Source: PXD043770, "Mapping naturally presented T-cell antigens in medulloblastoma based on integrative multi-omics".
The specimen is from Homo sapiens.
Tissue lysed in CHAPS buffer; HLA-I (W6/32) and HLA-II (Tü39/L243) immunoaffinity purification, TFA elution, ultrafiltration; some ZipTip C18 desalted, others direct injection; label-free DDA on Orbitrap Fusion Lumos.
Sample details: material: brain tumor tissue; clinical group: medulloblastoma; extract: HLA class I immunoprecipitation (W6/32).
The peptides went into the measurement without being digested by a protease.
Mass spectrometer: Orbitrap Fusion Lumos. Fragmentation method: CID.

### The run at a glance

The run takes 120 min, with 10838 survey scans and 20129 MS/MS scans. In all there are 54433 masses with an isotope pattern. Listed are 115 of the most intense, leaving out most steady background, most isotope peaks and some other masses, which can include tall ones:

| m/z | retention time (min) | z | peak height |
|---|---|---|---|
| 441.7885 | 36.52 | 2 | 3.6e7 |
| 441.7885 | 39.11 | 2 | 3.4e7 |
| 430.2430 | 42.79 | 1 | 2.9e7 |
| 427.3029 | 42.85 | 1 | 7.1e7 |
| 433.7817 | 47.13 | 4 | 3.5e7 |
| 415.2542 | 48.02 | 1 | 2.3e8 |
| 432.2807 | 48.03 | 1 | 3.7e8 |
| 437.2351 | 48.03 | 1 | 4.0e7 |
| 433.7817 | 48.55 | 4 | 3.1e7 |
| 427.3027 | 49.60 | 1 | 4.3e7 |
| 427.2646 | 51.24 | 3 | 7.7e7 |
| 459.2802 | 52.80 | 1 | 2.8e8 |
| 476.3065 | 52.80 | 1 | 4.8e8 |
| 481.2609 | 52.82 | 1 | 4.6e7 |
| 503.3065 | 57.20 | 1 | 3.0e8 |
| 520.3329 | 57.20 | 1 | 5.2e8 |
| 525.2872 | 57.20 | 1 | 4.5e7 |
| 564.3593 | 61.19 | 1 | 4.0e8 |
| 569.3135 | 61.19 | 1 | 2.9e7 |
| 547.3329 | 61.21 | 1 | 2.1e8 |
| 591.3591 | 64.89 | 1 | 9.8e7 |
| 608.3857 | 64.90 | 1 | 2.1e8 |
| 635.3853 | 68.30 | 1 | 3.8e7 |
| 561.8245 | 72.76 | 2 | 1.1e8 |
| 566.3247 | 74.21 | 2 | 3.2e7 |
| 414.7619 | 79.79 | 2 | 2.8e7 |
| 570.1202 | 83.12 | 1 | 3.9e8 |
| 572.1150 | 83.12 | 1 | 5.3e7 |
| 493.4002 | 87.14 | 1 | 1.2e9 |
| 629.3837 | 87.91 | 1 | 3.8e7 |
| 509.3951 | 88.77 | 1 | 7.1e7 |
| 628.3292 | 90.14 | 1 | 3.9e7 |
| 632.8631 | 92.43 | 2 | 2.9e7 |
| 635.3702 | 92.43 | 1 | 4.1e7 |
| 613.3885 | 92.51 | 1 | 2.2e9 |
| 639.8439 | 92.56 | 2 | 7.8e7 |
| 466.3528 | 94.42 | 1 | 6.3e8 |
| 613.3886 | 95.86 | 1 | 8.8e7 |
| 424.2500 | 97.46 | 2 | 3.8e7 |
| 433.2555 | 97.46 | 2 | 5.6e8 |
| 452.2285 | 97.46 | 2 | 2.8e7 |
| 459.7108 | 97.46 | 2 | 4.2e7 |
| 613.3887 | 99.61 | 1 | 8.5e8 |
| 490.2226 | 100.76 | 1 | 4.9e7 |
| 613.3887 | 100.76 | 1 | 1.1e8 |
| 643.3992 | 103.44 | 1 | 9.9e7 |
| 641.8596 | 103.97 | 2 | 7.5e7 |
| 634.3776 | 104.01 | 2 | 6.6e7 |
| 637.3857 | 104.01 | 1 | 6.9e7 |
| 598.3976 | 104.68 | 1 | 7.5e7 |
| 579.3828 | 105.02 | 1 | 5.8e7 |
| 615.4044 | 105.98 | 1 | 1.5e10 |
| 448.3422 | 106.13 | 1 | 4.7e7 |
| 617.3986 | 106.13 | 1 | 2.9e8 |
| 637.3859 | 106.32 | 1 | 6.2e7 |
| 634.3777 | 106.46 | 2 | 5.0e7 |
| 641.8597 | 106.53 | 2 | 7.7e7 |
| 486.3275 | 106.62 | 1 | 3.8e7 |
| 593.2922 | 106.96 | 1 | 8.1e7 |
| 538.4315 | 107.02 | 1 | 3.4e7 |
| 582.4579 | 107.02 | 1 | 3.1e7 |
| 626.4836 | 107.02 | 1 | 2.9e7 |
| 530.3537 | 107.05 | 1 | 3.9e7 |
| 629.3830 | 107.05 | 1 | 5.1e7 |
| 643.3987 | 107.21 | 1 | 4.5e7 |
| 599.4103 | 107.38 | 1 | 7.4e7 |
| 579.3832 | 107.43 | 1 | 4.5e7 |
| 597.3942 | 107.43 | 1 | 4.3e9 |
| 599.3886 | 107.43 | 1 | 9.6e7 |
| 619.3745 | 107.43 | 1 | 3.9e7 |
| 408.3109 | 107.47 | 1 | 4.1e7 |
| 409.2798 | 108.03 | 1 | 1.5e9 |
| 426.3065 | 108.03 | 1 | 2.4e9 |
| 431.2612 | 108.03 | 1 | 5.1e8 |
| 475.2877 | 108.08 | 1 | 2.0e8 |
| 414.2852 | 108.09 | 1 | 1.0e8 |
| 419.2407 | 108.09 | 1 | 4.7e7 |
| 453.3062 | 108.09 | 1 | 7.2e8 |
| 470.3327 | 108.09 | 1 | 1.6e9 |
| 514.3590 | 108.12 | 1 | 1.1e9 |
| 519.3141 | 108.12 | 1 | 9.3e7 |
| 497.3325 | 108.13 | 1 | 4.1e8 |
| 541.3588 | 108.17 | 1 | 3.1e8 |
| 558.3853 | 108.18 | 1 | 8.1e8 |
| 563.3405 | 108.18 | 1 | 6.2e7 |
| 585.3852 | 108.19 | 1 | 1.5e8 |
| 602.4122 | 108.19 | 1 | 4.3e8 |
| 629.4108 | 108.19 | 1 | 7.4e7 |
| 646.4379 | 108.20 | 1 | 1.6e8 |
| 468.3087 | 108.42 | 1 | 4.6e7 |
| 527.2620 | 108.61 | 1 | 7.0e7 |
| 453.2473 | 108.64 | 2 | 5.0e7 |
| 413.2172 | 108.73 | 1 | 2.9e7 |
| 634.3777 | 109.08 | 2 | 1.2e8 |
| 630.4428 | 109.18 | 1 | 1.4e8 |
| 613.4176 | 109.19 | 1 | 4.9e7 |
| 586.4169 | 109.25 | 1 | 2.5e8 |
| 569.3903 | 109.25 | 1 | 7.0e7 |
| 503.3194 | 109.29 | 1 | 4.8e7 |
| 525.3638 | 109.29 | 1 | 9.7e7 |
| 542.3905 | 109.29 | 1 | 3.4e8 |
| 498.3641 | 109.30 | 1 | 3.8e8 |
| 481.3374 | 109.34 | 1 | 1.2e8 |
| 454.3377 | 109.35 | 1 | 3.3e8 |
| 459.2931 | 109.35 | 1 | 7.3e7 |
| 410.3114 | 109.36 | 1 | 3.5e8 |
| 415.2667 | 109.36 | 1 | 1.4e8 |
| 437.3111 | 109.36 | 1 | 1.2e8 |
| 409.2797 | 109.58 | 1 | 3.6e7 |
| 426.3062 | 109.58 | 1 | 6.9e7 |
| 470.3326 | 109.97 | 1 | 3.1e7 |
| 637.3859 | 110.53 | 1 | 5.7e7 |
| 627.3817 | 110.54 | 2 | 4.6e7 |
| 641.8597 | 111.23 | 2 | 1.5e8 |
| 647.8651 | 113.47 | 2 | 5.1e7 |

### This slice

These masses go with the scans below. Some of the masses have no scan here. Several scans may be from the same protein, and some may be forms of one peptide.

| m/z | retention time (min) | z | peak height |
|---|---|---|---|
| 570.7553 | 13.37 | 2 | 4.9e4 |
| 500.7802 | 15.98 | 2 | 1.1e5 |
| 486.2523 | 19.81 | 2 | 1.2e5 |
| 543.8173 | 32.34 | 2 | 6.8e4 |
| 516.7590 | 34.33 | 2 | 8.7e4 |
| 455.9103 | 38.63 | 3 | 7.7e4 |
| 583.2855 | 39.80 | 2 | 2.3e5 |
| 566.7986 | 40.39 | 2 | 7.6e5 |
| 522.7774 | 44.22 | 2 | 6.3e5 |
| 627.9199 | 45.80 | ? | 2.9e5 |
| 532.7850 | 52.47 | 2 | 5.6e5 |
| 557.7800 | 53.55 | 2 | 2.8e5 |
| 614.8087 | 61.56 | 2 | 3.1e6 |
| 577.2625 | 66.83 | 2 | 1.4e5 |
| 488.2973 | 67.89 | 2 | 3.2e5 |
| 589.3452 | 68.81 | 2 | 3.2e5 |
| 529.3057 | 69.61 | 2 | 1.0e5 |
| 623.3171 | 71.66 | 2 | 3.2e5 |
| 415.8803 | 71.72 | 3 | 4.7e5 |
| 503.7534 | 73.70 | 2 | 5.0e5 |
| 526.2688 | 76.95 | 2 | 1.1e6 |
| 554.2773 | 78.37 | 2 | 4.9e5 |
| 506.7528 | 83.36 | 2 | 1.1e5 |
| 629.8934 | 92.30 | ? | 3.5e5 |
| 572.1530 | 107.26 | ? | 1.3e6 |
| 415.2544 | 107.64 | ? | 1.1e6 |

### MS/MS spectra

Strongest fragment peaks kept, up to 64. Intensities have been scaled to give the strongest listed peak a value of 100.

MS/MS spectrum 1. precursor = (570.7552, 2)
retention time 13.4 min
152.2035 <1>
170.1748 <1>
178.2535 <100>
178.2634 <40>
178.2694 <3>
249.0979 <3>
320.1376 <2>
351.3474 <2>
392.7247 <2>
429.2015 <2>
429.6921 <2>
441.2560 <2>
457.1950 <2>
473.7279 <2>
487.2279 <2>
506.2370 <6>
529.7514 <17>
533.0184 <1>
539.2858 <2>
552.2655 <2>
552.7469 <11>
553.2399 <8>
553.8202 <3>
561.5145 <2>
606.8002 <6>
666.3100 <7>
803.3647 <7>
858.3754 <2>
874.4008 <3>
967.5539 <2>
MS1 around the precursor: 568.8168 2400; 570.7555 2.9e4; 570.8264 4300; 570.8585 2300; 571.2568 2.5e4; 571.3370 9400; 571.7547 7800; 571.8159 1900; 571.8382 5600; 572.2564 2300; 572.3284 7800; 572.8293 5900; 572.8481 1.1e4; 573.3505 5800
Possible peptides:
1. EHAHNM[Oxidation]RVM	uncertain
2. EHAHNMRVM[Oxidation]	outside chance
Positional isomers that this scan does not fully resolve.
From: Elongation factor 2 (EEF2, P13639)
Peak identities (first sequence):
ion	m/z
y5	666.31
y6	803.36
y8(2+)	506.24
y7	874.40
b2-H2O	249.10
y4	552.27
b4-H2O	457.20
b3-H2O	320.14
b8-H2O(2+)	487.23

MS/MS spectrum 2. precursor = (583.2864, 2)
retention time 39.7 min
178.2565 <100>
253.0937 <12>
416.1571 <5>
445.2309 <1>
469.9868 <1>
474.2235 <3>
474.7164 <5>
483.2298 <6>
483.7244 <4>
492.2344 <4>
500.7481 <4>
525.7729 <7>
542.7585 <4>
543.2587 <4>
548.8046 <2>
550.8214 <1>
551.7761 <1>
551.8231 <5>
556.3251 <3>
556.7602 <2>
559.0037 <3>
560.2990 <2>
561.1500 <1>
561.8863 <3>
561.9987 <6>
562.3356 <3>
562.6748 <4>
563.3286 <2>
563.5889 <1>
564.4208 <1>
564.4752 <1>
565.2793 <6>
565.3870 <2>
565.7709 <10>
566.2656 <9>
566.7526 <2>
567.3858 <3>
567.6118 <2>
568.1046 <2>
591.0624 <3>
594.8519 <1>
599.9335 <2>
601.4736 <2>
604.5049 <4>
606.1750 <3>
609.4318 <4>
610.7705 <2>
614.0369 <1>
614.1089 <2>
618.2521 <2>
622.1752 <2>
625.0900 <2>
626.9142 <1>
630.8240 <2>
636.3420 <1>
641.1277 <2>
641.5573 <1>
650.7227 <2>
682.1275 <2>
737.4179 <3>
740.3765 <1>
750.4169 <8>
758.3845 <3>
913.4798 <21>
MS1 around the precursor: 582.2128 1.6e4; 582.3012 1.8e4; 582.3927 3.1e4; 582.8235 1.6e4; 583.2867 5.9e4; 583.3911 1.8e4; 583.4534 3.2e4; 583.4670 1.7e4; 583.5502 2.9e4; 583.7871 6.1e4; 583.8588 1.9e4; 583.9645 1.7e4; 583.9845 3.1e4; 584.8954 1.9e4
Possible peptides:
1. DHYKLTNQF	secure
From: Synaptotagmin-like protein 2 (SYTL2, Q9HCH5)
Peak identities:
ion	m/z
y7	913.48
b2	253.09
y6	750.42
y8(2+)	525.77
b3	416.16
b8(2+)	500.75
b8-NH3(2+)	492.23
b6	758.38
b6-H2O	740.38

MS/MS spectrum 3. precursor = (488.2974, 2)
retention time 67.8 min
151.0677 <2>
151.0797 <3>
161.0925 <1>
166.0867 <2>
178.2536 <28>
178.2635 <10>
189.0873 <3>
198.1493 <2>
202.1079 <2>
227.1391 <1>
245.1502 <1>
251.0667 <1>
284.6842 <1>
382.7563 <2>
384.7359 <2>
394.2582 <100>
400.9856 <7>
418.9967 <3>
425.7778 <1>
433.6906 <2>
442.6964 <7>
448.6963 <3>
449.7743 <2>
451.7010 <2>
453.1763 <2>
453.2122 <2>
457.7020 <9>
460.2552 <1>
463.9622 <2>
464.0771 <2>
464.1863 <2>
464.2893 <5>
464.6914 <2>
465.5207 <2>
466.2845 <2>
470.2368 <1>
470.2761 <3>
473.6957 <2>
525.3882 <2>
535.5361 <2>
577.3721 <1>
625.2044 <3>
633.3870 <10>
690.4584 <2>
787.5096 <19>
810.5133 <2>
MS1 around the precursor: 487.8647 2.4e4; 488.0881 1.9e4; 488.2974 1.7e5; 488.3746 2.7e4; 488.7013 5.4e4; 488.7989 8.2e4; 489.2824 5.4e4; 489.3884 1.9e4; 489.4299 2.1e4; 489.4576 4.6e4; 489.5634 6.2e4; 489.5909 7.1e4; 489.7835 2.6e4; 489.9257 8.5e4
Possible peptides:
1. TSLPLGKLF	favoured
2. TSPLLGKLF	outside chance
These differ by one swap of neighbours.
From: Breast carcinoma-amplified sequence 1 (BCAS1, O75363), if the peptide is right
Peak identities (first sequence):
ion	m/z
y7(2+)	394.26
y7	787.51
y4	464.29
b2	189.09
y1	166.09
b8	810.51
y5	577.37
a2	161.09

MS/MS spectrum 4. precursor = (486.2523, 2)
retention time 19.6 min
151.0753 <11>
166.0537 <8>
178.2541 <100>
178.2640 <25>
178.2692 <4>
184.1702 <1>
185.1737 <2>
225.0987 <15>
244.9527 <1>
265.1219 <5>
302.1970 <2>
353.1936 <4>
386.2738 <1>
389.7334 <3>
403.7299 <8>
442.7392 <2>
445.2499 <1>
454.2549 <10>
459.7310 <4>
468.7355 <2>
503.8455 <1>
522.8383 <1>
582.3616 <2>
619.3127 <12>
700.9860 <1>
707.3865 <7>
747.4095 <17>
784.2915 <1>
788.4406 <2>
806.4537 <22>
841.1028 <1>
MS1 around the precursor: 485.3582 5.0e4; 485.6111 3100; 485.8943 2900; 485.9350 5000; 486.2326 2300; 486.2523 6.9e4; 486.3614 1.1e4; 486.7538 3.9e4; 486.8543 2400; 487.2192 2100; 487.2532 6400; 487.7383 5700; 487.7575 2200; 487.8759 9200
Possible peptides:
1. SHKPSGLVM[Oxidation]	secure
From: Dual specificity mitogen-activated protein kinase kinase 1 (MAP2K1, Q02750)
Peak identities:
ion	m/z
b8	806.45
y7	747.41
b2	225.10
y6	619.31
precursor-CH4SO(2+)	454.25
b8(2+)	403.73
y1	166.05
b7	707.39
y2	265.12
b3	353.19
y8(2+)	442.74
b8-H2O	788.44

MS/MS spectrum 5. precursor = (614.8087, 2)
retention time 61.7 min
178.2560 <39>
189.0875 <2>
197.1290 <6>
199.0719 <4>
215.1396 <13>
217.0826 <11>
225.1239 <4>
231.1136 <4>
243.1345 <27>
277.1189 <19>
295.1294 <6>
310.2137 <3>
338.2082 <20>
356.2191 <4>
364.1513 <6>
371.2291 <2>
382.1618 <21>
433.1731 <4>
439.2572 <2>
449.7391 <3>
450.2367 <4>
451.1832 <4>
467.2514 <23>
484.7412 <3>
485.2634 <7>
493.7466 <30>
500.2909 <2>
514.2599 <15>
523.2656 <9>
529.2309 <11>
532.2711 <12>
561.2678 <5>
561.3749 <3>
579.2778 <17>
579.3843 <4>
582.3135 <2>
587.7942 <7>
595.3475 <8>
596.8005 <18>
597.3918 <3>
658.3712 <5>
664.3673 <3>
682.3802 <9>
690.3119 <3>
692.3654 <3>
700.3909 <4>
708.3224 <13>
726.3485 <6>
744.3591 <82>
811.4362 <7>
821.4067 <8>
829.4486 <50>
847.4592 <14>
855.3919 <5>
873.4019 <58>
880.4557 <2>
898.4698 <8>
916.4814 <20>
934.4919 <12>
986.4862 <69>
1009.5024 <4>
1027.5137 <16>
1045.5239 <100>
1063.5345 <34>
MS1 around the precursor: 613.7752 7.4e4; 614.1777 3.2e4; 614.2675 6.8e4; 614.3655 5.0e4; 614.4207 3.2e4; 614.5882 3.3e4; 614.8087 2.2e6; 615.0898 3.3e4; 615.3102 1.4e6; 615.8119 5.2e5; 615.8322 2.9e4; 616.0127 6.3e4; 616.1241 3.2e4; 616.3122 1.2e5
Possible peptides:
1. EILEKSFSEF	secure
From: Heterogeneous nuclear ribonucleoprotein R (HNRNPR, O43390)
Peak identities:
ion	m/z
b9-H2O	1045.52
y6	744.36
y8	986.49
y7	873.40
b7-H2O	829.45
b9	1063.53
y8(2+)	493.75
b2	243.13
b4-H2O	467.25
y3	382.16
b8-H2O	916.48
b3-H2O	338.21
y2-H2O	277.12
b7	847.46
a2	215.14
b9(2+)	532.27
b8	934.49
int SE	217.08
y4	529.23
b9-H2O(2+)	523.27
b6-H2O	682.38
b5-H2O	595.35
b4	485.26
y3-H2O	364.15
y2	295.13
y6-H2O	726.35
y7-H2O	855.39
b6	700.39
int SE-H2O	199.07
b3	356.22
int KSFS	450.24
int SFSE	451.18
b2-H2O	225.12
y8-H2O(2+)	484.74
int LEK	371.23
int SE-CO	189.09

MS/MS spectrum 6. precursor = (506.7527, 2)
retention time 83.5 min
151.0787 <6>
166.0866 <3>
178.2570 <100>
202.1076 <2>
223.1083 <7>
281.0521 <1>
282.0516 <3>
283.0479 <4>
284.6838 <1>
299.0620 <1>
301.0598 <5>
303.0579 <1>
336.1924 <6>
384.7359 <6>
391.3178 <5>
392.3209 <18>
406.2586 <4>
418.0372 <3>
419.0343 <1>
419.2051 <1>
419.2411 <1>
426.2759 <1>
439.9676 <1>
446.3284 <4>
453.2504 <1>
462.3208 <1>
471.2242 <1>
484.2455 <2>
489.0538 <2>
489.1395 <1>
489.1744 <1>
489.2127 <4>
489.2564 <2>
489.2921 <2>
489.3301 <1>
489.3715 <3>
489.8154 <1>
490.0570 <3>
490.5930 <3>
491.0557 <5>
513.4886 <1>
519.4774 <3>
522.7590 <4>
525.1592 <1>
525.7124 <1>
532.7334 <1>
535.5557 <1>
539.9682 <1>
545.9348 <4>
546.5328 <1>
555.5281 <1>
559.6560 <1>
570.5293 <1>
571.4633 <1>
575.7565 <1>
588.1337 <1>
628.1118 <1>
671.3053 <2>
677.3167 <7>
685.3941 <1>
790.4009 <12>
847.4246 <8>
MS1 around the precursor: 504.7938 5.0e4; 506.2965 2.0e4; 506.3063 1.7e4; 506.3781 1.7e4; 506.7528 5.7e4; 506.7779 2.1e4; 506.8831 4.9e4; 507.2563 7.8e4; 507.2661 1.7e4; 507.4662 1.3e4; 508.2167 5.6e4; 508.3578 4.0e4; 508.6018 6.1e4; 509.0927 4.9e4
Possible peptides:
1. EVLDGYLGF	probable
2. DGYLEVIGF	outside chance
More than one sequence is compatible with the scan.
From: Transmembrane protein 131 (TMEM131, Q92545)
Peak identities (first sequence):
ion	m/z
b7	790.40
b8	847.42
b6	677.32
y2	223.11
y3	336.19
y1	166.09
y6	671.31

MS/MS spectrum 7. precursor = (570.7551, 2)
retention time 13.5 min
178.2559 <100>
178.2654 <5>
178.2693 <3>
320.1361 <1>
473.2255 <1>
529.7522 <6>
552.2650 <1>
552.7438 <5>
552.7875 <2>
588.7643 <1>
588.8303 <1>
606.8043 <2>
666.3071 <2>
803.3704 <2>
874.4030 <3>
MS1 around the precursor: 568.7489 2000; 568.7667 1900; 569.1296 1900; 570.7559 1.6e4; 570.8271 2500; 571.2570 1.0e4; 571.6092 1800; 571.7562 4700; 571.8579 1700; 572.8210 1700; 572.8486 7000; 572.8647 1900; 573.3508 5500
Possible peptides:
1. EHAHNM[Oxidation]RVM	favoured
2. EHAHNMRVM[Oxidation]	outside chance
Positional isomers that this scan does not fully resolve.
From: Elongation factor 2 (EEF2, P13639)
Peak identities (first sequence):
ion	m/z
y7	874.40
y5	666.31
y6	803.37
b3-H2O	320.14
y4	552.27

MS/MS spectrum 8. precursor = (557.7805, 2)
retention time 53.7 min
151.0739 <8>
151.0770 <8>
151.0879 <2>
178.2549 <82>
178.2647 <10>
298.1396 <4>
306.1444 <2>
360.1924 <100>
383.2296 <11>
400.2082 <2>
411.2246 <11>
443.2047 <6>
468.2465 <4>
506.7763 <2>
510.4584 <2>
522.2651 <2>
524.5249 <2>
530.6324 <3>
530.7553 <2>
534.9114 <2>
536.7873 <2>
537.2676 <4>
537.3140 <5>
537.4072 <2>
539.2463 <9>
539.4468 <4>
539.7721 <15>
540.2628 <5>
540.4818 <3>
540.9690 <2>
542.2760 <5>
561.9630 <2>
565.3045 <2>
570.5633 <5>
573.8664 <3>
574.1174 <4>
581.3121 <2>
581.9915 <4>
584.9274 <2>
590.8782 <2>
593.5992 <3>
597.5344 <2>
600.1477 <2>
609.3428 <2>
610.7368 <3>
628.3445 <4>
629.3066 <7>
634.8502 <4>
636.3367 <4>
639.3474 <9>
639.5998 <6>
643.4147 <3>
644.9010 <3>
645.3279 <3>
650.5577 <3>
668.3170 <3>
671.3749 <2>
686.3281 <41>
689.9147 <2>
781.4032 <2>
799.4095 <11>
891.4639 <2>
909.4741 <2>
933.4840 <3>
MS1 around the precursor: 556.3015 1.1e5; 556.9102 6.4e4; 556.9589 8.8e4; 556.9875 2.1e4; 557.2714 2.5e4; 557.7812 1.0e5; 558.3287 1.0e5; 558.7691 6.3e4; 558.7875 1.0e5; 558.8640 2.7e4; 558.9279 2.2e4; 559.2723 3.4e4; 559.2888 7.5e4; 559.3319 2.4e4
Possible peptides:
1. ESVIGSVHTW	secure
From: Glypican-1 (GPC1, P35052)
Peak identities:
ion	m/z
y6	686.33
y7	799.41
b4-H2O	411.22
y5	629.31
y3	443.20
y4	542.28
b5-H2O	468.25
b3-H2O	298.14
y6-H2O	668.32
y2	306.14
y7(2+)	400.21
y7-H2O	781.40

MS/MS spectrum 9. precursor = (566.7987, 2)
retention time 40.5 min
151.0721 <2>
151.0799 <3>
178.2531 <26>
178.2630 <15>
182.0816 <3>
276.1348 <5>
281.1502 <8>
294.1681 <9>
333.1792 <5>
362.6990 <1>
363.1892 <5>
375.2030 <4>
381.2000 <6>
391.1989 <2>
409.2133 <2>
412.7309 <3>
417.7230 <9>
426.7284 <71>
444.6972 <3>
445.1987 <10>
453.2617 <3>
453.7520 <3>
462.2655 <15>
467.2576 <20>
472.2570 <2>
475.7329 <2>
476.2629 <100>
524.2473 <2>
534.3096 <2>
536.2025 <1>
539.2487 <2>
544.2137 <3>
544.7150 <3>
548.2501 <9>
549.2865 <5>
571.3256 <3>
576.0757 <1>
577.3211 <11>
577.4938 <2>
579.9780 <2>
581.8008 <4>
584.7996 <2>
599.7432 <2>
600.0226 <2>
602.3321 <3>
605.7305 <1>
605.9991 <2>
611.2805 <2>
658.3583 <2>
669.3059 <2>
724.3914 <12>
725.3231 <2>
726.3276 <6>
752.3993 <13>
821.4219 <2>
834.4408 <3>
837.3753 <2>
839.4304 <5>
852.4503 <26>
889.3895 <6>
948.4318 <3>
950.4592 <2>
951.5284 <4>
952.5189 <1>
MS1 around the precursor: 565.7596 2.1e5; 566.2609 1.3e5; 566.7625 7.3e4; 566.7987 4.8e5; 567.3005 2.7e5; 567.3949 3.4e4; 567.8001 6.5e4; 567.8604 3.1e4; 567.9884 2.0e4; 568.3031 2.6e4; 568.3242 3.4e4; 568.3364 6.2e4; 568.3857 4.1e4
Possible peptides:
1. RHSPVFQVY	secure
From: Erythroid transcription factor (GATA1, P15976)
Peak identities:
ion	m/z
b8(2+)	476.26
b7(2+)	426.73
b7	852.45
b8-H2O(2+)	467.26
y6	752.40
b6	724.39
b5	577.32
b7-H2O(2+)	417.72
b2	294.17
y2	281.15
b3	381.20
b3-H2O	363.19
int FQ	276.13
y7	839.43
int VFQ	375.20
b7-H2O	834.44
y1	182.08
int PVFQV	571.33
y4-NH3	539.25
y3-H2O	391.20
y3	409.21
int PVFQ	472.26
y7-H2O	821.42
b6(2+)	362.70

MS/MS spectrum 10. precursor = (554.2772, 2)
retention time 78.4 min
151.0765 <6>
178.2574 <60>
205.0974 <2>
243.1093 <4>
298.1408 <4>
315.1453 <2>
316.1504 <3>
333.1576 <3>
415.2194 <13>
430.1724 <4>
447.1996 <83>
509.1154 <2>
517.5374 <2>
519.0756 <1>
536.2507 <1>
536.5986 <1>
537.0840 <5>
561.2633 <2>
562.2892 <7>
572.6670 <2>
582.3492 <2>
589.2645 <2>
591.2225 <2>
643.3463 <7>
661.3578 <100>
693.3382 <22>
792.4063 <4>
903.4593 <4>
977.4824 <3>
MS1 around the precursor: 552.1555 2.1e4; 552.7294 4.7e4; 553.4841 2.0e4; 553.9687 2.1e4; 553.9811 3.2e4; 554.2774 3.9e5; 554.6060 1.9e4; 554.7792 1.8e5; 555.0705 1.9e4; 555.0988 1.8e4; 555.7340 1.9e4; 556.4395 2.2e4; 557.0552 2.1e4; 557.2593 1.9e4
Possible peptides:
1. DTVVFVNQW	secure
From: Cytochrome P450 1B1 (CYP1B1, Q16678)
Peak identities:
ion	m/z
b6	661.36
y3	447.20
y5	693.34
b4	415.22
b5	562.29
b6-H2O	643.35
int NQ	243.11
b3-H2O	298.14
y3-NH3	430.17
b8	903.46
y6	792.41
b3	316.15
y2	333.16
y1	205.10
y2-H2O	315.15

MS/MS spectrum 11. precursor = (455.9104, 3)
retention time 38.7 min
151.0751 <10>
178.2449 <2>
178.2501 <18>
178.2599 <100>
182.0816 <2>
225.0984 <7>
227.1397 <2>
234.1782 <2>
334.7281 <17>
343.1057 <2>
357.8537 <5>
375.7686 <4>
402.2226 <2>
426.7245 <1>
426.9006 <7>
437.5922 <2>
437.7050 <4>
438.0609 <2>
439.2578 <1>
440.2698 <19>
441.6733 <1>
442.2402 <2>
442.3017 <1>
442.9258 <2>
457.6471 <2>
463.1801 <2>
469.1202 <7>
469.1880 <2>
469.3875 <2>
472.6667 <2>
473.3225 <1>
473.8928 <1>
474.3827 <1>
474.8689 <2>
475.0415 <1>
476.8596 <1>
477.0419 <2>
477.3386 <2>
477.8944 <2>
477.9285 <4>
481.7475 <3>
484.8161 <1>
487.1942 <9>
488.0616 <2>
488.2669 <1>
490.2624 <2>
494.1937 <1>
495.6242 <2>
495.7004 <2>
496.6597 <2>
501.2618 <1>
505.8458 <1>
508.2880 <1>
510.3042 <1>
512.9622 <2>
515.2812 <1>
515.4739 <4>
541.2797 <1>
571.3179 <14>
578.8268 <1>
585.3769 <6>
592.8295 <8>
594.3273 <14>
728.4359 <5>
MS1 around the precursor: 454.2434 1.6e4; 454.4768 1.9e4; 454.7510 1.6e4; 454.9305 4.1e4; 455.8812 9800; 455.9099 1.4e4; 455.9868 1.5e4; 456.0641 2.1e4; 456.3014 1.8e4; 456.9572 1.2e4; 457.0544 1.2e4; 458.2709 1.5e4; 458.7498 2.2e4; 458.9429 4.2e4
Possible peptides:
1. SHFDLNKKTLY	probable
From: Nucleolar pre-ribosomal-associated protein 1 (URB1, O60287)
Peak identities:
ion	m/z
y7(2+)	440.27
y9(2+)	571.32
b4	487.19
b10(2+)	592.83
b2	225.10
y10(3+)	426.90
b4-H2O	469.19
y1	182.08

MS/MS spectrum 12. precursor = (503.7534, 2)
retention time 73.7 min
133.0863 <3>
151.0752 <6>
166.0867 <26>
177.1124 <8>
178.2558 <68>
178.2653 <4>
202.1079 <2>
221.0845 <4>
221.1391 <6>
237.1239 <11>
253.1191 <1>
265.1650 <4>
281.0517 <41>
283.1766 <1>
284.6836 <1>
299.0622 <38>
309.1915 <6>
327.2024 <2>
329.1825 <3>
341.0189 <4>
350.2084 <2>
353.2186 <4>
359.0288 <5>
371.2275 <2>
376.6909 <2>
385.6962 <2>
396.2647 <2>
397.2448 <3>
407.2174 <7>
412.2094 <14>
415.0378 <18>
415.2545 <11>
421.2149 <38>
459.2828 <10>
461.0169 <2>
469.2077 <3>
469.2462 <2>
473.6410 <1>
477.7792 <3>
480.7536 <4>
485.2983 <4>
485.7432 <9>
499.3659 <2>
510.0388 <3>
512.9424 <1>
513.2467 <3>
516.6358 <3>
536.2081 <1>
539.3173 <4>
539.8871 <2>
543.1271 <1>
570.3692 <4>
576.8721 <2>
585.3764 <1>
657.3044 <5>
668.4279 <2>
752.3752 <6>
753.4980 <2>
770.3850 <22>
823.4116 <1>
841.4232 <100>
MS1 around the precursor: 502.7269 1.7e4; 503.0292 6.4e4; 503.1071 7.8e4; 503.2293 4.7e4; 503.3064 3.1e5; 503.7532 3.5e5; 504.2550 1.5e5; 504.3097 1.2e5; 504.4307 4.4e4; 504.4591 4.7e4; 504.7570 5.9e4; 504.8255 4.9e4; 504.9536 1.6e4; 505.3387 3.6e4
Possible peptides:
1. DHFLGSLAF	secure
From: GDP-fucose protein O-fucosyltransferase 1 (POFUT1, Q9H488)
Peak identities:
ion	m/z
b8	841.42
b8(2+)	421.21
y1	166.09
b7	770.39
b8-H2O(2+)	412.21
y2	237.12
b7-H2O	752.38
b6	657.30
b4	513.25
int GSLA	329.18
y3	350.21
b7(2+)	385.70
int LGSL	371.23
b7-H2O(2+)	376.69
b8-H2O	823.41

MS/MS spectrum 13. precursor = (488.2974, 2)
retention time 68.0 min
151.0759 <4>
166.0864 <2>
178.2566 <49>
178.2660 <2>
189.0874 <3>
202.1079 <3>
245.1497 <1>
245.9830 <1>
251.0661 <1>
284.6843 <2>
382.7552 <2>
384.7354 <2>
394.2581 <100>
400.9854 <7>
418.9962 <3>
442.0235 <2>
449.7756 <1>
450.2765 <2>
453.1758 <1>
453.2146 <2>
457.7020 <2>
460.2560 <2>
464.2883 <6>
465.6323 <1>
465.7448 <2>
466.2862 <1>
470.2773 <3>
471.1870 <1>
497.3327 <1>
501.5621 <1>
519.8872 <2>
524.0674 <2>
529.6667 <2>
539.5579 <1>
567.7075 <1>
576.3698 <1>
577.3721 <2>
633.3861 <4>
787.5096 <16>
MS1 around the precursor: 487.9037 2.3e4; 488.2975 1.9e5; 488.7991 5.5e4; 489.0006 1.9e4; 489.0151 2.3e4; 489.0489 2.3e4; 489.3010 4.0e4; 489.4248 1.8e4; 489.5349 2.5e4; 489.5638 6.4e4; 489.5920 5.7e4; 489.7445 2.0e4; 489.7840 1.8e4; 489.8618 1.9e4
Possible peptides:
1. TSLPLGKLF	secure
From: Breast carcinoma-amplified sequence 1 (BCAS1, O75363)
Peak identities:
ion	m/z
y7(2+)	394.26
y7	787.51
y4	464.29
b2	189.09
y1	166.09
y5	577.37

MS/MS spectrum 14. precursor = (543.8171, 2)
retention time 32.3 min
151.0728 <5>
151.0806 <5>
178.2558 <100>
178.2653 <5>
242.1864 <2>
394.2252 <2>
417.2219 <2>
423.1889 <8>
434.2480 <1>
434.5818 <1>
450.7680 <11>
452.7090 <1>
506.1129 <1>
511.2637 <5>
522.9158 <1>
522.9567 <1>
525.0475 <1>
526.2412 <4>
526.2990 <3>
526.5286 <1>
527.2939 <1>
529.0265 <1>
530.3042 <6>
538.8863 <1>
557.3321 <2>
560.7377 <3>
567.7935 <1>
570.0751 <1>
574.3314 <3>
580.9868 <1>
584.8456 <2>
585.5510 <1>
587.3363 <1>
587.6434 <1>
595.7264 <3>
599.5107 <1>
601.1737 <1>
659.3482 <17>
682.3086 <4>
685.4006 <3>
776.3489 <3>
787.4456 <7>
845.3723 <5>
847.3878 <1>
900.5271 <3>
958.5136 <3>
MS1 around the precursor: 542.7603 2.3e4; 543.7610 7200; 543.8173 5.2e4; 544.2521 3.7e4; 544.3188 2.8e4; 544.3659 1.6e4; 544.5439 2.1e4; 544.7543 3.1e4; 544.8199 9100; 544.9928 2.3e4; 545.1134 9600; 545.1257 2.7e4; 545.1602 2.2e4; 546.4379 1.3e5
Possible peptides:
1. SVLKELQNR	secure
From: Nucleolar pre-ribosomal-associated protein 1 (URB1, O60287)
Peak identities:
ion	m/z
y5	659.35
y7(2+)	450.77
y6	787.45
y4	530.30
y7	900.53
y3	417.22
y6(2+)	394.23
b5	557.33

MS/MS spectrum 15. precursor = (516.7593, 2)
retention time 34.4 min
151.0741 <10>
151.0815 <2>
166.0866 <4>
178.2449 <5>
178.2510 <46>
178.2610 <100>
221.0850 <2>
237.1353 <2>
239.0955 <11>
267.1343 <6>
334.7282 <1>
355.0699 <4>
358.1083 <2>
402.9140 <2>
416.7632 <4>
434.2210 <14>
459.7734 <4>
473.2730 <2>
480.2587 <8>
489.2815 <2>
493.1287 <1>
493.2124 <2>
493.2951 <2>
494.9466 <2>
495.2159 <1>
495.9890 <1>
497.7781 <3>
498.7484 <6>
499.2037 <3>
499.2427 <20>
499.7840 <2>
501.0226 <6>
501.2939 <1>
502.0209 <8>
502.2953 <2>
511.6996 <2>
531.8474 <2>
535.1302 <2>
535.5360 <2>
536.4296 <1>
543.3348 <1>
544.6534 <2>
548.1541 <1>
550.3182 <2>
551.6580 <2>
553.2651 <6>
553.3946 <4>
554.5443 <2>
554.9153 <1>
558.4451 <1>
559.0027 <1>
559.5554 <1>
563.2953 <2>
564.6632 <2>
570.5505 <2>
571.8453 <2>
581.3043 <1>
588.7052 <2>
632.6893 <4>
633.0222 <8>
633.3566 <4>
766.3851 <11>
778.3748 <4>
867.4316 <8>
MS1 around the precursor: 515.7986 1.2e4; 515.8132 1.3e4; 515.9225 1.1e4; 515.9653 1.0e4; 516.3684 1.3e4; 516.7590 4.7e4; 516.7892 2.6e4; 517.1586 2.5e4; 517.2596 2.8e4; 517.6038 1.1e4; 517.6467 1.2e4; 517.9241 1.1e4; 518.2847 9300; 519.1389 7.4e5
Possible peptides:
1. HVSGVTGQTF	secure
From: DNA oxidative demethylase ALKBH2 (ALKBH2, Q6NS38)
Peak identities:
ion	m/z
b9(2+)	434.22
b8	766.39
b5	480.26
b9	867.43
y5	553.27
y2	267.13
y8-H2O	778.37
y1	166.09
b2	237.14
b6-H2O	563.30
b6	581.30

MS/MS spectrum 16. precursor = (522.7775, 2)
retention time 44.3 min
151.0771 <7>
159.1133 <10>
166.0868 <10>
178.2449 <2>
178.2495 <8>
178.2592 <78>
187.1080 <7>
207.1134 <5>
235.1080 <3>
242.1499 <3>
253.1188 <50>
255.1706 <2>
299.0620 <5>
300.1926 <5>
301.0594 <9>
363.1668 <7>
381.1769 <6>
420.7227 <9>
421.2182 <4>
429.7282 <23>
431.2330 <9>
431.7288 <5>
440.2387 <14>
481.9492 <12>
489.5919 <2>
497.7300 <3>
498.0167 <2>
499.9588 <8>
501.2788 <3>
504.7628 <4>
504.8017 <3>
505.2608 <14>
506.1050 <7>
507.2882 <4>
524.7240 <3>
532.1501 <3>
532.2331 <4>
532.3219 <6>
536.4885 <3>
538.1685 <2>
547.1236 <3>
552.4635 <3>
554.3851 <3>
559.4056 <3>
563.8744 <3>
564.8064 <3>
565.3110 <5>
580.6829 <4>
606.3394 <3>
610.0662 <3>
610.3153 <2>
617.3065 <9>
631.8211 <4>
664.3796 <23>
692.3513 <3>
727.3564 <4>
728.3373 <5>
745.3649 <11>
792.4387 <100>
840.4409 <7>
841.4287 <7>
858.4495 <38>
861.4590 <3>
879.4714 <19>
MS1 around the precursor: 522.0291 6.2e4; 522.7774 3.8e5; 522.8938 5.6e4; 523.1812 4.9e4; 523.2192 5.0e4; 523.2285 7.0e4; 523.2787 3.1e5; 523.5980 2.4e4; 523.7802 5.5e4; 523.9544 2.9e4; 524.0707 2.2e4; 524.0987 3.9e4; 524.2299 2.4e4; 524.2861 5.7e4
Possible peptides:
1. SVIQHVQSF	secure
From: AT-rich interactive domain-containing protein 5B (ARID5B, Q14865)
Peak identities:
ion	m/z
b7	792.44
y2	253.12
y7	858.45
y7(2+)	429.73
b6	664.38
b8	879.47
b8(2+)	440.24
y6	745.36
a2	159.11
y1	166.09
b8-H2O(2+)	431.23
y7-H2O(2+)	420.72
y5	617.31
y7-H2O	840.44
y7-NH3	841.43
b2	187.11
y3-H2O	363.17
y3	381.18
b8-NH3(2+)	431.73
y6-NH3	728.34
b3	300.19
b5	565.31
y6-H2O	727.36
y7-NH3(2+)	421.22
y2-H2O	235.11
int IQ	242.15
b8-H2O	861.46

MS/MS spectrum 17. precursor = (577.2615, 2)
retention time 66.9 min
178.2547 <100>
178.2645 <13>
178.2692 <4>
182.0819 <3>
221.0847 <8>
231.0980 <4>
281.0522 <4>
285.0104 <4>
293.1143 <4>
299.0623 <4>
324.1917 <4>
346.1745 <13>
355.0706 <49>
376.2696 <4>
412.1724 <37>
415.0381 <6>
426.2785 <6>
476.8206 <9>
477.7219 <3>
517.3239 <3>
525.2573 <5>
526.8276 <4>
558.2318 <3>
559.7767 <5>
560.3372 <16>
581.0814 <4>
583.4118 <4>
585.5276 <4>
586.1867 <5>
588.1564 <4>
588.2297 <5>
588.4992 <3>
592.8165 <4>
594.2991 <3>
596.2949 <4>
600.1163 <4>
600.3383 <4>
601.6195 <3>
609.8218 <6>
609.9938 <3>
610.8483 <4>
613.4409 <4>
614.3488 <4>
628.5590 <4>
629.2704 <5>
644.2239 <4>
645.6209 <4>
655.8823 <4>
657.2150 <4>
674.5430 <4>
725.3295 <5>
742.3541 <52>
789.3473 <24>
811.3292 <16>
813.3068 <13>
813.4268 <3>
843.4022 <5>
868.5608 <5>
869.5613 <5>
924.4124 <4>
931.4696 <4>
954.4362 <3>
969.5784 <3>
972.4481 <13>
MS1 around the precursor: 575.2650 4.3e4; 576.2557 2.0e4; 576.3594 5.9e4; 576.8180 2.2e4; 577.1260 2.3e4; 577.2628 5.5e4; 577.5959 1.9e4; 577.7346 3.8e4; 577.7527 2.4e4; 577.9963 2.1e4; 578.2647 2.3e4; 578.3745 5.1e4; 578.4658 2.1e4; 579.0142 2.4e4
Possible peptides:
1. NQWEALTEY	secure
From: Transformation/transcription domain-associated protein (TRRAP, Q9Y4A5)
Peak identities:
ion	m/z
b6	742.35
y3	412.17
b8	972.45
b7	843.40
y4	525.26
b5	629.27
y2-H2O	293.11
y5	596.29
b4	558.23
y1	182.08
b8-H2O	954.44

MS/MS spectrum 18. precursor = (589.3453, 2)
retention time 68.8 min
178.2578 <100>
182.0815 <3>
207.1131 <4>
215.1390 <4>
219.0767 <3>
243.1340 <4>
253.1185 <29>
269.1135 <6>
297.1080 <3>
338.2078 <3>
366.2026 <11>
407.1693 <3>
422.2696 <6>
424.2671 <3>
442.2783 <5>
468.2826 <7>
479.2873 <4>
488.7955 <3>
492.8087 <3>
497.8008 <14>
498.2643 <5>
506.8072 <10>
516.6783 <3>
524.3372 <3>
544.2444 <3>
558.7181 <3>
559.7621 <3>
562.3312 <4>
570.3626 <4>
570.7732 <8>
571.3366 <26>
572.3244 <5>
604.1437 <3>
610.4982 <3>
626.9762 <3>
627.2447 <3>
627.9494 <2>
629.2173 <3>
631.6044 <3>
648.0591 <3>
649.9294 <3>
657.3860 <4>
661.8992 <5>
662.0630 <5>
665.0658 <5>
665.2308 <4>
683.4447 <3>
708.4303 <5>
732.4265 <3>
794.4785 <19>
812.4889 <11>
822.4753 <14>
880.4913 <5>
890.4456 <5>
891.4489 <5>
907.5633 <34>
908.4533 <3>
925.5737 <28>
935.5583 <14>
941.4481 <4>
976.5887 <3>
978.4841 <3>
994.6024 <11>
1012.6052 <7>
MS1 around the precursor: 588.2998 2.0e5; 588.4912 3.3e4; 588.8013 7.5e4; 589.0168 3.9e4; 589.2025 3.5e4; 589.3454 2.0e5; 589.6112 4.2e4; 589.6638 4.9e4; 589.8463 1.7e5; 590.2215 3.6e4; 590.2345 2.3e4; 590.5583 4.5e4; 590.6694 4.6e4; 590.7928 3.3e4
Possible peptides:
1. EIINKTILSF	secure
From: Ornithine aminotransferase, mitochondrial (OAT, P04181)
Peak identities:
ion	m/z
b8-H2O	907.56
y2	253.12
b8	925.57
b7-H2O	794.48
y7	822.48
y8	935.56
b9-H2O(2+)	497.80
b9-H2O	994.60
y3	366.20
b7	812.49
b9(2+)	506.81
y8(2+)	468.28
b9	1012.61
y6	708.43
y4	479.29
b2	243.13
a2	215.14
b3-H2O	338.21

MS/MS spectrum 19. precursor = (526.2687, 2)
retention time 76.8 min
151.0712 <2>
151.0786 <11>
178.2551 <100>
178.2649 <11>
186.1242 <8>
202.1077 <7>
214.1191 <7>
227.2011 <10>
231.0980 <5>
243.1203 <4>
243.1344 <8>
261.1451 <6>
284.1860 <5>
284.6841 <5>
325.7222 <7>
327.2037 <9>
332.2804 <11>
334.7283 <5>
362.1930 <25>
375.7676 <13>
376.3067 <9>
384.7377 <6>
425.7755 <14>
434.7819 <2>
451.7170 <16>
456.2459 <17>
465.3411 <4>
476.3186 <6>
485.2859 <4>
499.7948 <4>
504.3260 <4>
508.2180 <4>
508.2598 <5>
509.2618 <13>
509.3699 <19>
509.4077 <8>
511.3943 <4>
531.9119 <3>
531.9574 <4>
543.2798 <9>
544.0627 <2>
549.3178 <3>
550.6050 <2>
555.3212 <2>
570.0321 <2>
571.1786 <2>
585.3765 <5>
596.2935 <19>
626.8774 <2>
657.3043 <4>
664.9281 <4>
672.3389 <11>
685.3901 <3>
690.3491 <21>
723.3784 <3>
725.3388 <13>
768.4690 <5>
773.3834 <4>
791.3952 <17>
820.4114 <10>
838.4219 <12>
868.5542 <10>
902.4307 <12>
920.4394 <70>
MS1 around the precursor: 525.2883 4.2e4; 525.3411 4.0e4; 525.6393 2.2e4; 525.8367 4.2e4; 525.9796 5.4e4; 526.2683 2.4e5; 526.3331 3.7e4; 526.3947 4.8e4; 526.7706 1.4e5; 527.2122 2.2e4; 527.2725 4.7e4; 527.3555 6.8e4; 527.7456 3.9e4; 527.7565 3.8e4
Possible peptides:
1. NVIESFTEL	secure
From: Ras-related protein Rab-40C (RAB40C, Q96S21)
Peak identities:
ion	m/z
b8	920.44
y3	362.19
b6	690.35
y5	596.29
b7	791.40
b4	456.25
y4	509.26
y6	725.34
b8-H2O	902.43
y7	838.42
b6-H2O	672.34
y7-H2O	820.41
b3	327.20
b5	543.28
y2-H2O	243.13
a2	186.12
b2	214.12
y2	261.15
int TE	231.10
b7-H2O	773.38

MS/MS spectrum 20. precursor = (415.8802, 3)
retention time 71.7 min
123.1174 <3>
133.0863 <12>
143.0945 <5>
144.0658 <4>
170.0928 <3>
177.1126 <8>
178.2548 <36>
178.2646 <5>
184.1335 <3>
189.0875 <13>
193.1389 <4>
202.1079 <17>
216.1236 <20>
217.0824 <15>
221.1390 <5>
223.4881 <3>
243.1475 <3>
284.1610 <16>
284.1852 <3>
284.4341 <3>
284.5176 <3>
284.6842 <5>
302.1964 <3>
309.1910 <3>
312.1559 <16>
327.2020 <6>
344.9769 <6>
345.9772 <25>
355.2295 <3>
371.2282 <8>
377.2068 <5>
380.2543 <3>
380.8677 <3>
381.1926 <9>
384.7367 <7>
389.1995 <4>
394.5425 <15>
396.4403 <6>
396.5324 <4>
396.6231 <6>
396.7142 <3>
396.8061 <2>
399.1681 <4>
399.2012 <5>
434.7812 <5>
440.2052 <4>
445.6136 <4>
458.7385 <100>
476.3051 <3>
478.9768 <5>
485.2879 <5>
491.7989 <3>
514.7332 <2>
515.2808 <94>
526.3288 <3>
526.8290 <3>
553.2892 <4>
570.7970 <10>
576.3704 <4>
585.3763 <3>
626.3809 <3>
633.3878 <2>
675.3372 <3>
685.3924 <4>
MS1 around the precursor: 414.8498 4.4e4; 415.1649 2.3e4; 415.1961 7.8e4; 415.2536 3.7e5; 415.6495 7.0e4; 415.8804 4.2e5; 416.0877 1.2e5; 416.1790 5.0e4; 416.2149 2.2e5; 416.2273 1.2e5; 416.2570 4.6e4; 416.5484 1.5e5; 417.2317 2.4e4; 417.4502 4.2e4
Possible peptides:
1. DTIYSILHHF	secure
From: Condensin complex subunit 1 (NCAPD2, Q15021)
Peak identities:
ion	m/z
y7(2+)	458.74
y8(2+)	515.28
b3-H2O	312.16
b2	217.08
a2	189.09
y6(2+)	377.21
y4	553.29
y3	440.21
b6-H2O	675.34

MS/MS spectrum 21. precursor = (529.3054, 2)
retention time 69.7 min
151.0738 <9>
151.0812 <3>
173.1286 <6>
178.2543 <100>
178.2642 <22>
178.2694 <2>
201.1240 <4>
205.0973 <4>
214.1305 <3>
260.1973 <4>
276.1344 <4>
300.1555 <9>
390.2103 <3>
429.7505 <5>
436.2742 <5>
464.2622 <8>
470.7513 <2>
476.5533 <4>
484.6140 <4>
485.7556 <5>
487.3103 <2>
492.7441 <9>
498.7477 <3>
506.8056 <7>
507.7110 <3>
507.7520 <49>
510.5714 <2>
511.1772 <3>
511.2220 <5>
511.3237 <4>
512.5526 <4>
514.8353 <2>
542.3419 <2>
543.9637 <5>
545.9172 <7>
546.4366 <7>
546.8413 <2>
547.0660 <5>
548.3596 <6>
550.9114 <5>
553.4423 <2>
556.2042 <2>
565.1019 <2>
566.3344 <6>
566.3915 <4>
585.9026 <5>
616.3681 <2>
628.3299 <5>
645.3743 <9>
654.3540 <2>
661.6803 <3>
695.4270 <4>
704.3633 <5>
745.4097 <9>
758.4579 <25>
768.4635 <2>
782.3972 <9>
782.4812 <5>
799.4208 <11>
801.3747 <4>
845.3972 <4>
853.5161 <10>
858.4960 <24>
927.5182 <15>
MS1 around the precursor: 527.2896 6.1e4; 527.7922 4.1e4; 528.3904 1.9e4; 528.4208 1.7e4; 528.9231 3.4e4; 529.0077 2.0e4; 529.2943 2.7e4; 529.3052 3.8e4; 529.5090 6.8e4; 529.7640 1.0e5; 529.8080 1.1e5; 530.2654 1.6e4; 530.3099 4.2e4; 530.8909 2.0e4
Possible peptides:
1. DAIIKIQAW	probable
From: Ras GTPase-activating-like protein IQGAP3 (IQGAP3, Q86VI3)
Peak identities:
ion	m/z
y6	758.46
b8	853.52
b3	300.16
y5	645.37
b7	782.48
y7(2+)	436.27
y1	205.10
y2	276.13

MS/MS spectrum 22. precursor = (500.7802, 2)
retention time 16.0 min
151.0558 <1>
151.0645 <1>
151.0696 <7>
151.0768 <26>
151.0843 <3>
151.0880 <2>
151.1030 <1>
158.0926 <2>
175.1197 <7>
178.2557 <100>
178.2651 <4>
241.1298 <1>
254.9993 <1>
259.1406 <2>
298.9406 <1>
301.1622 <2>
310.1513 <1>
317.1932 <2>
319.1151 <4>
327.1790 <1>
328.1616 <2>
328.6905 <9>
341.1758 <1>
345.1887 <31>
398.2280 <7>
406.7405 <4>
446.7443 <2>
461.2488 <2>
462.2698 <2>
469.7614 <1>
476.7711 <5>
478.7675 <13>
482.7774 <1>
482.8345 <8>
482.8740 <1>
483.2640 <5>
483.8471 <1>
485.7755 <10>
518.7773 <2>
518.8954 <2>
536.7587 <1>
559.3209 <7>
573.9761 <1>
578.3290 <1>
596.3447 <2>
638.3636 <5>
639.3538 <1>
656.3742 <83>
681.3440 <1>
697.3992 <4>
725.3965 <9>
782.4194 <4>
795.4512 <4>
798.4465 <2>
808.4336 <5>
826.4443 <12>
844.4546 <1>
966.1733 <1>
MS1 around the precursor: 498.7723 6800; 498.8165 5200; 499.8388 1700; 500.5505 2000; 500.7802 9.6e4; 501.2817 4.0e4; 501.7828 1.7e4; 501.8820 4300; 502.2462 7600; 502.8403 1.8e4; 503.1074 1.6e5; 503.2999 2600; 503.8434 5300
Possible peptides:
1. STRPPSVTR	secure
From: Disks large-associated protein 4 (DLGAP4, Q9Y2H0)
Peak identities:
ion	m/z
y6	656.37
b3	345.19
b8	826.44
b7	725.40
y6(2+)	328.69
y7-NH3(2+)	398.23
y5	559.32
y1	175.12
b8-H2O	808.43
y6-H2O	638.36
a7	697.40
y7-NH3	795.45
y7(2+)	406.74
b3-NH3	328.16
a3	317.19
y2-NH3	259.14
a8	798.45
y4	462.27
y1-NH3	158.09
b3-H2O	327.18
y6-NH3	639.35

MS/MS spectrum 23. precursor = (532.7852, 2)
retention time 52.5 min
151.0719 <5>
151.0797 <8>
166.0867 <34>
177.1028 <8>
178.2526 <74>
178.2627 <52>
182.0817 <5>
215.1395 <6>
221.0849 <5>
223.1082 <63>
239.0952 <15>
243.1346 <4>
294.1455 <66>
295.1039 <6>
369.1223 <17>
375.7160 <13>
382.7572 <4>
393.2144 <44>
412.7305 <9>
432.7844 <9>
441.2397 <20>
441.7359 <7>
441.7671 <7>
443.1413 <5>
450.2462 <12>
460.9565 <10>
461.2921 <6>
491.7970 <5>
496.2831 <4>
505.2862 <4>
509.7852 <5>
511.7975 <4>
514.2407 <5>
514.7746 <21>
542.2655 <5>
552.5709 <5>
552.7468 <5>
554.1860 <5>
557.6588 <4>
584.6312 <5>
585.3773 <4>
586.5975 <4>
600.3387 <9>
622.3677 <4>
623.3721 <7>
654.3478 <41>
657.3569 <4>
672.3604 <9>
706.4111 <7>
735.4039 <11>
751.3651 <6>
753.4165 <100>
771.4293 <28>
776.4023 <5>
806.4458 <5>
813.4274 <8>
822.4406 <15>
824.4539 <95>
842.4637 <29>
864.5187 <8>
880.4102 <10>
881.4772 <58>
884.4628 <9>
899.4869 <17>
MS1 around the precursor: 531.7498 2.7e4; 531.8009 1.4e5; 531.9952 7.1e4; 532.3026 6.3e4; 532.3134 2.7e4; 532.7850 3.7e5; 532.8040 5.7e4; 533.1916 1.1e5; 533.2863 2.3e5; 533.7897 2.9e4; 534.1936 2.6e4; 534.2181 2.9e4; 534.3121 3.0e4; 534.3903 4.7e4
Possible peptides:
1. EIKDSVVAGF	secure
From: Elongation factor 2 (EEF2, P13639)
Peak identities:
ion	m/z
b7-H2O	753.42
b8-H2O	824.45
y3	294.15
y2	223.11
b9-H2O	881.48
y4	393.21
b6-H2O	654.35
y1	166.09
b8	842.46
b7	771.43
b9-H2O(2+)	441.24
b9	899.49
y8	822.44
b9(2+)	450.25
b8-H2O(2+)	412.73
b6	672.36
b9-NH3(2+)	441.74
a2	215.14
b2	243.13

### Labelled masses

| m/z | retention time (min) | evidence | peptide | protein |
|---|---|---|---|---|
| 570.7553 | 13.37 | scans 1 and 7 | EHAHNM[Oxidation]RVM (site uncertain) | EEF2 |
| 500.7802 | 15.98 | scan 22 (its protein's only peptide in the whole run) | STRPPSVTR | DLGAP4 (rests on one peptide) |
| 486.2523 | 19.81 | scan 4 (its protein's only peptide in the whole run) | SHKPSGLVM[Oxidation] | MAP2K1 (rests on one peptide) |
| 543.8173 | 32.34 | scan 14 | SVLKELQNR | URB1 |
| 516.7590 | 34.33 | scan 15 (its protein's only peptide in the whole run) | HVSGVTGQTF | ALKBH2 (rests on one peptide) |
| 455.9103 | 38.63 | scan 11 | SHFDLNKKTLY | URB1 |
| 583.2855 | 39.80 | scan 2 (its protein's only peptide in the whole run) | DHYKLTNQF | SYTL2 (rests on one peptide) |
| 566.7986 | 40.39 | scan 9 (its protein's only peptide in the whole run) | RHSPVFQVY | GATA1 (rests on one peptide) |
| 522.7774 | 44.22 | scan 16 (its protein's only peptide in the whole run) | SVIQHVQSF | ARID5B (rests on one peptide) |
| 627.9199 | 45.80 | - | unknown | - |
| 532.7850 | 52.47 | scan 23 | EIKDSVVAGF | EEF2 |
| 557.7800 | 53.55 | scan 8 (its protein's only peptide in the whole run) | ESVIGSVHTW | GPC1 (rests on one peptide) |
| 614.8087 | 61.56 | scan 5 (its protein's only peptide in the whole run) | EILEKSFSEF | HNRNPR (rests on one peptide) |
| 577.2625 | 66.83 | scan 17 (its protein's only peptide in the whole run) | NQWEALTEY | TRRAP (rests on one peptide) |
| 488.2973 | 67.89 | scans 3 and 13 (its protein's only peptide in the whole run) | TSLPLGKLF | BCAS1 (rests on one peptide) |
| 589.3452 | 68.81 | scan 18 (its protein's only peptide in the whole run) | EIINKTILSF | OAT (rests on one peptide) |
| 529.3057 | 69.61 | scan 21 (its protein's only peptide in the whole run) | DAIIKIQAW | IQGAP3 (rests on one peptide) |
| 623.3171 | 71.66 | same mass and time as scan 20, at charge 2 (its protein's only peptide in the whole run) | DTIYSILHHF | NCAPD2 (rests on one peptide) |
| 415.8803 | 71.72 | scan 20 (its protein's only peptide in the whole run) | DTIYSILHHF | NCAPD2 (rests on one peptide) |
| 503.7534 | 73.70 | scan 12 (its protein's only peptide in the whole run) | DHFLGSLAF | POFUT1 (rests on one peptide) |
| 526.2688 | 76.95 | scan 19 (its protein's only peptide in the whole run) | NVIESFTEL | RAB40C (rests on one peptide) |
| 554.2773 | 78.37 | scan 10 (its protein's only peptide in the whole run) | DTVVFVNQW | CYP1B1 (rests on one peptide) |
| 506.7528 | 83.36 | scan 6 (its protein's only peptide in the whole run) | EVLDGYLGF | TMEM131 (rests on one peptide) |
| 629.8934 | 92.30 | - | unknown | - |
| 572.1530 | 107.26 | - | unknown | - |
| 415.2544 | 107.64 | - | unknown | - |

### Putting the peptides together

- Scans 1, 7 and 23: 2 peptides of Elongation factor 2 (EEF2, P13639). These scans cover residues 489-497 and 674-683 of its 858 residues.
- Scans 11 and 14: 2 peptides of Nucleolar pre-ribosomal-associated protein 1 (URB1, O60287). These scans cover residues 170-180 and 1082-1090 of its 2271 residues.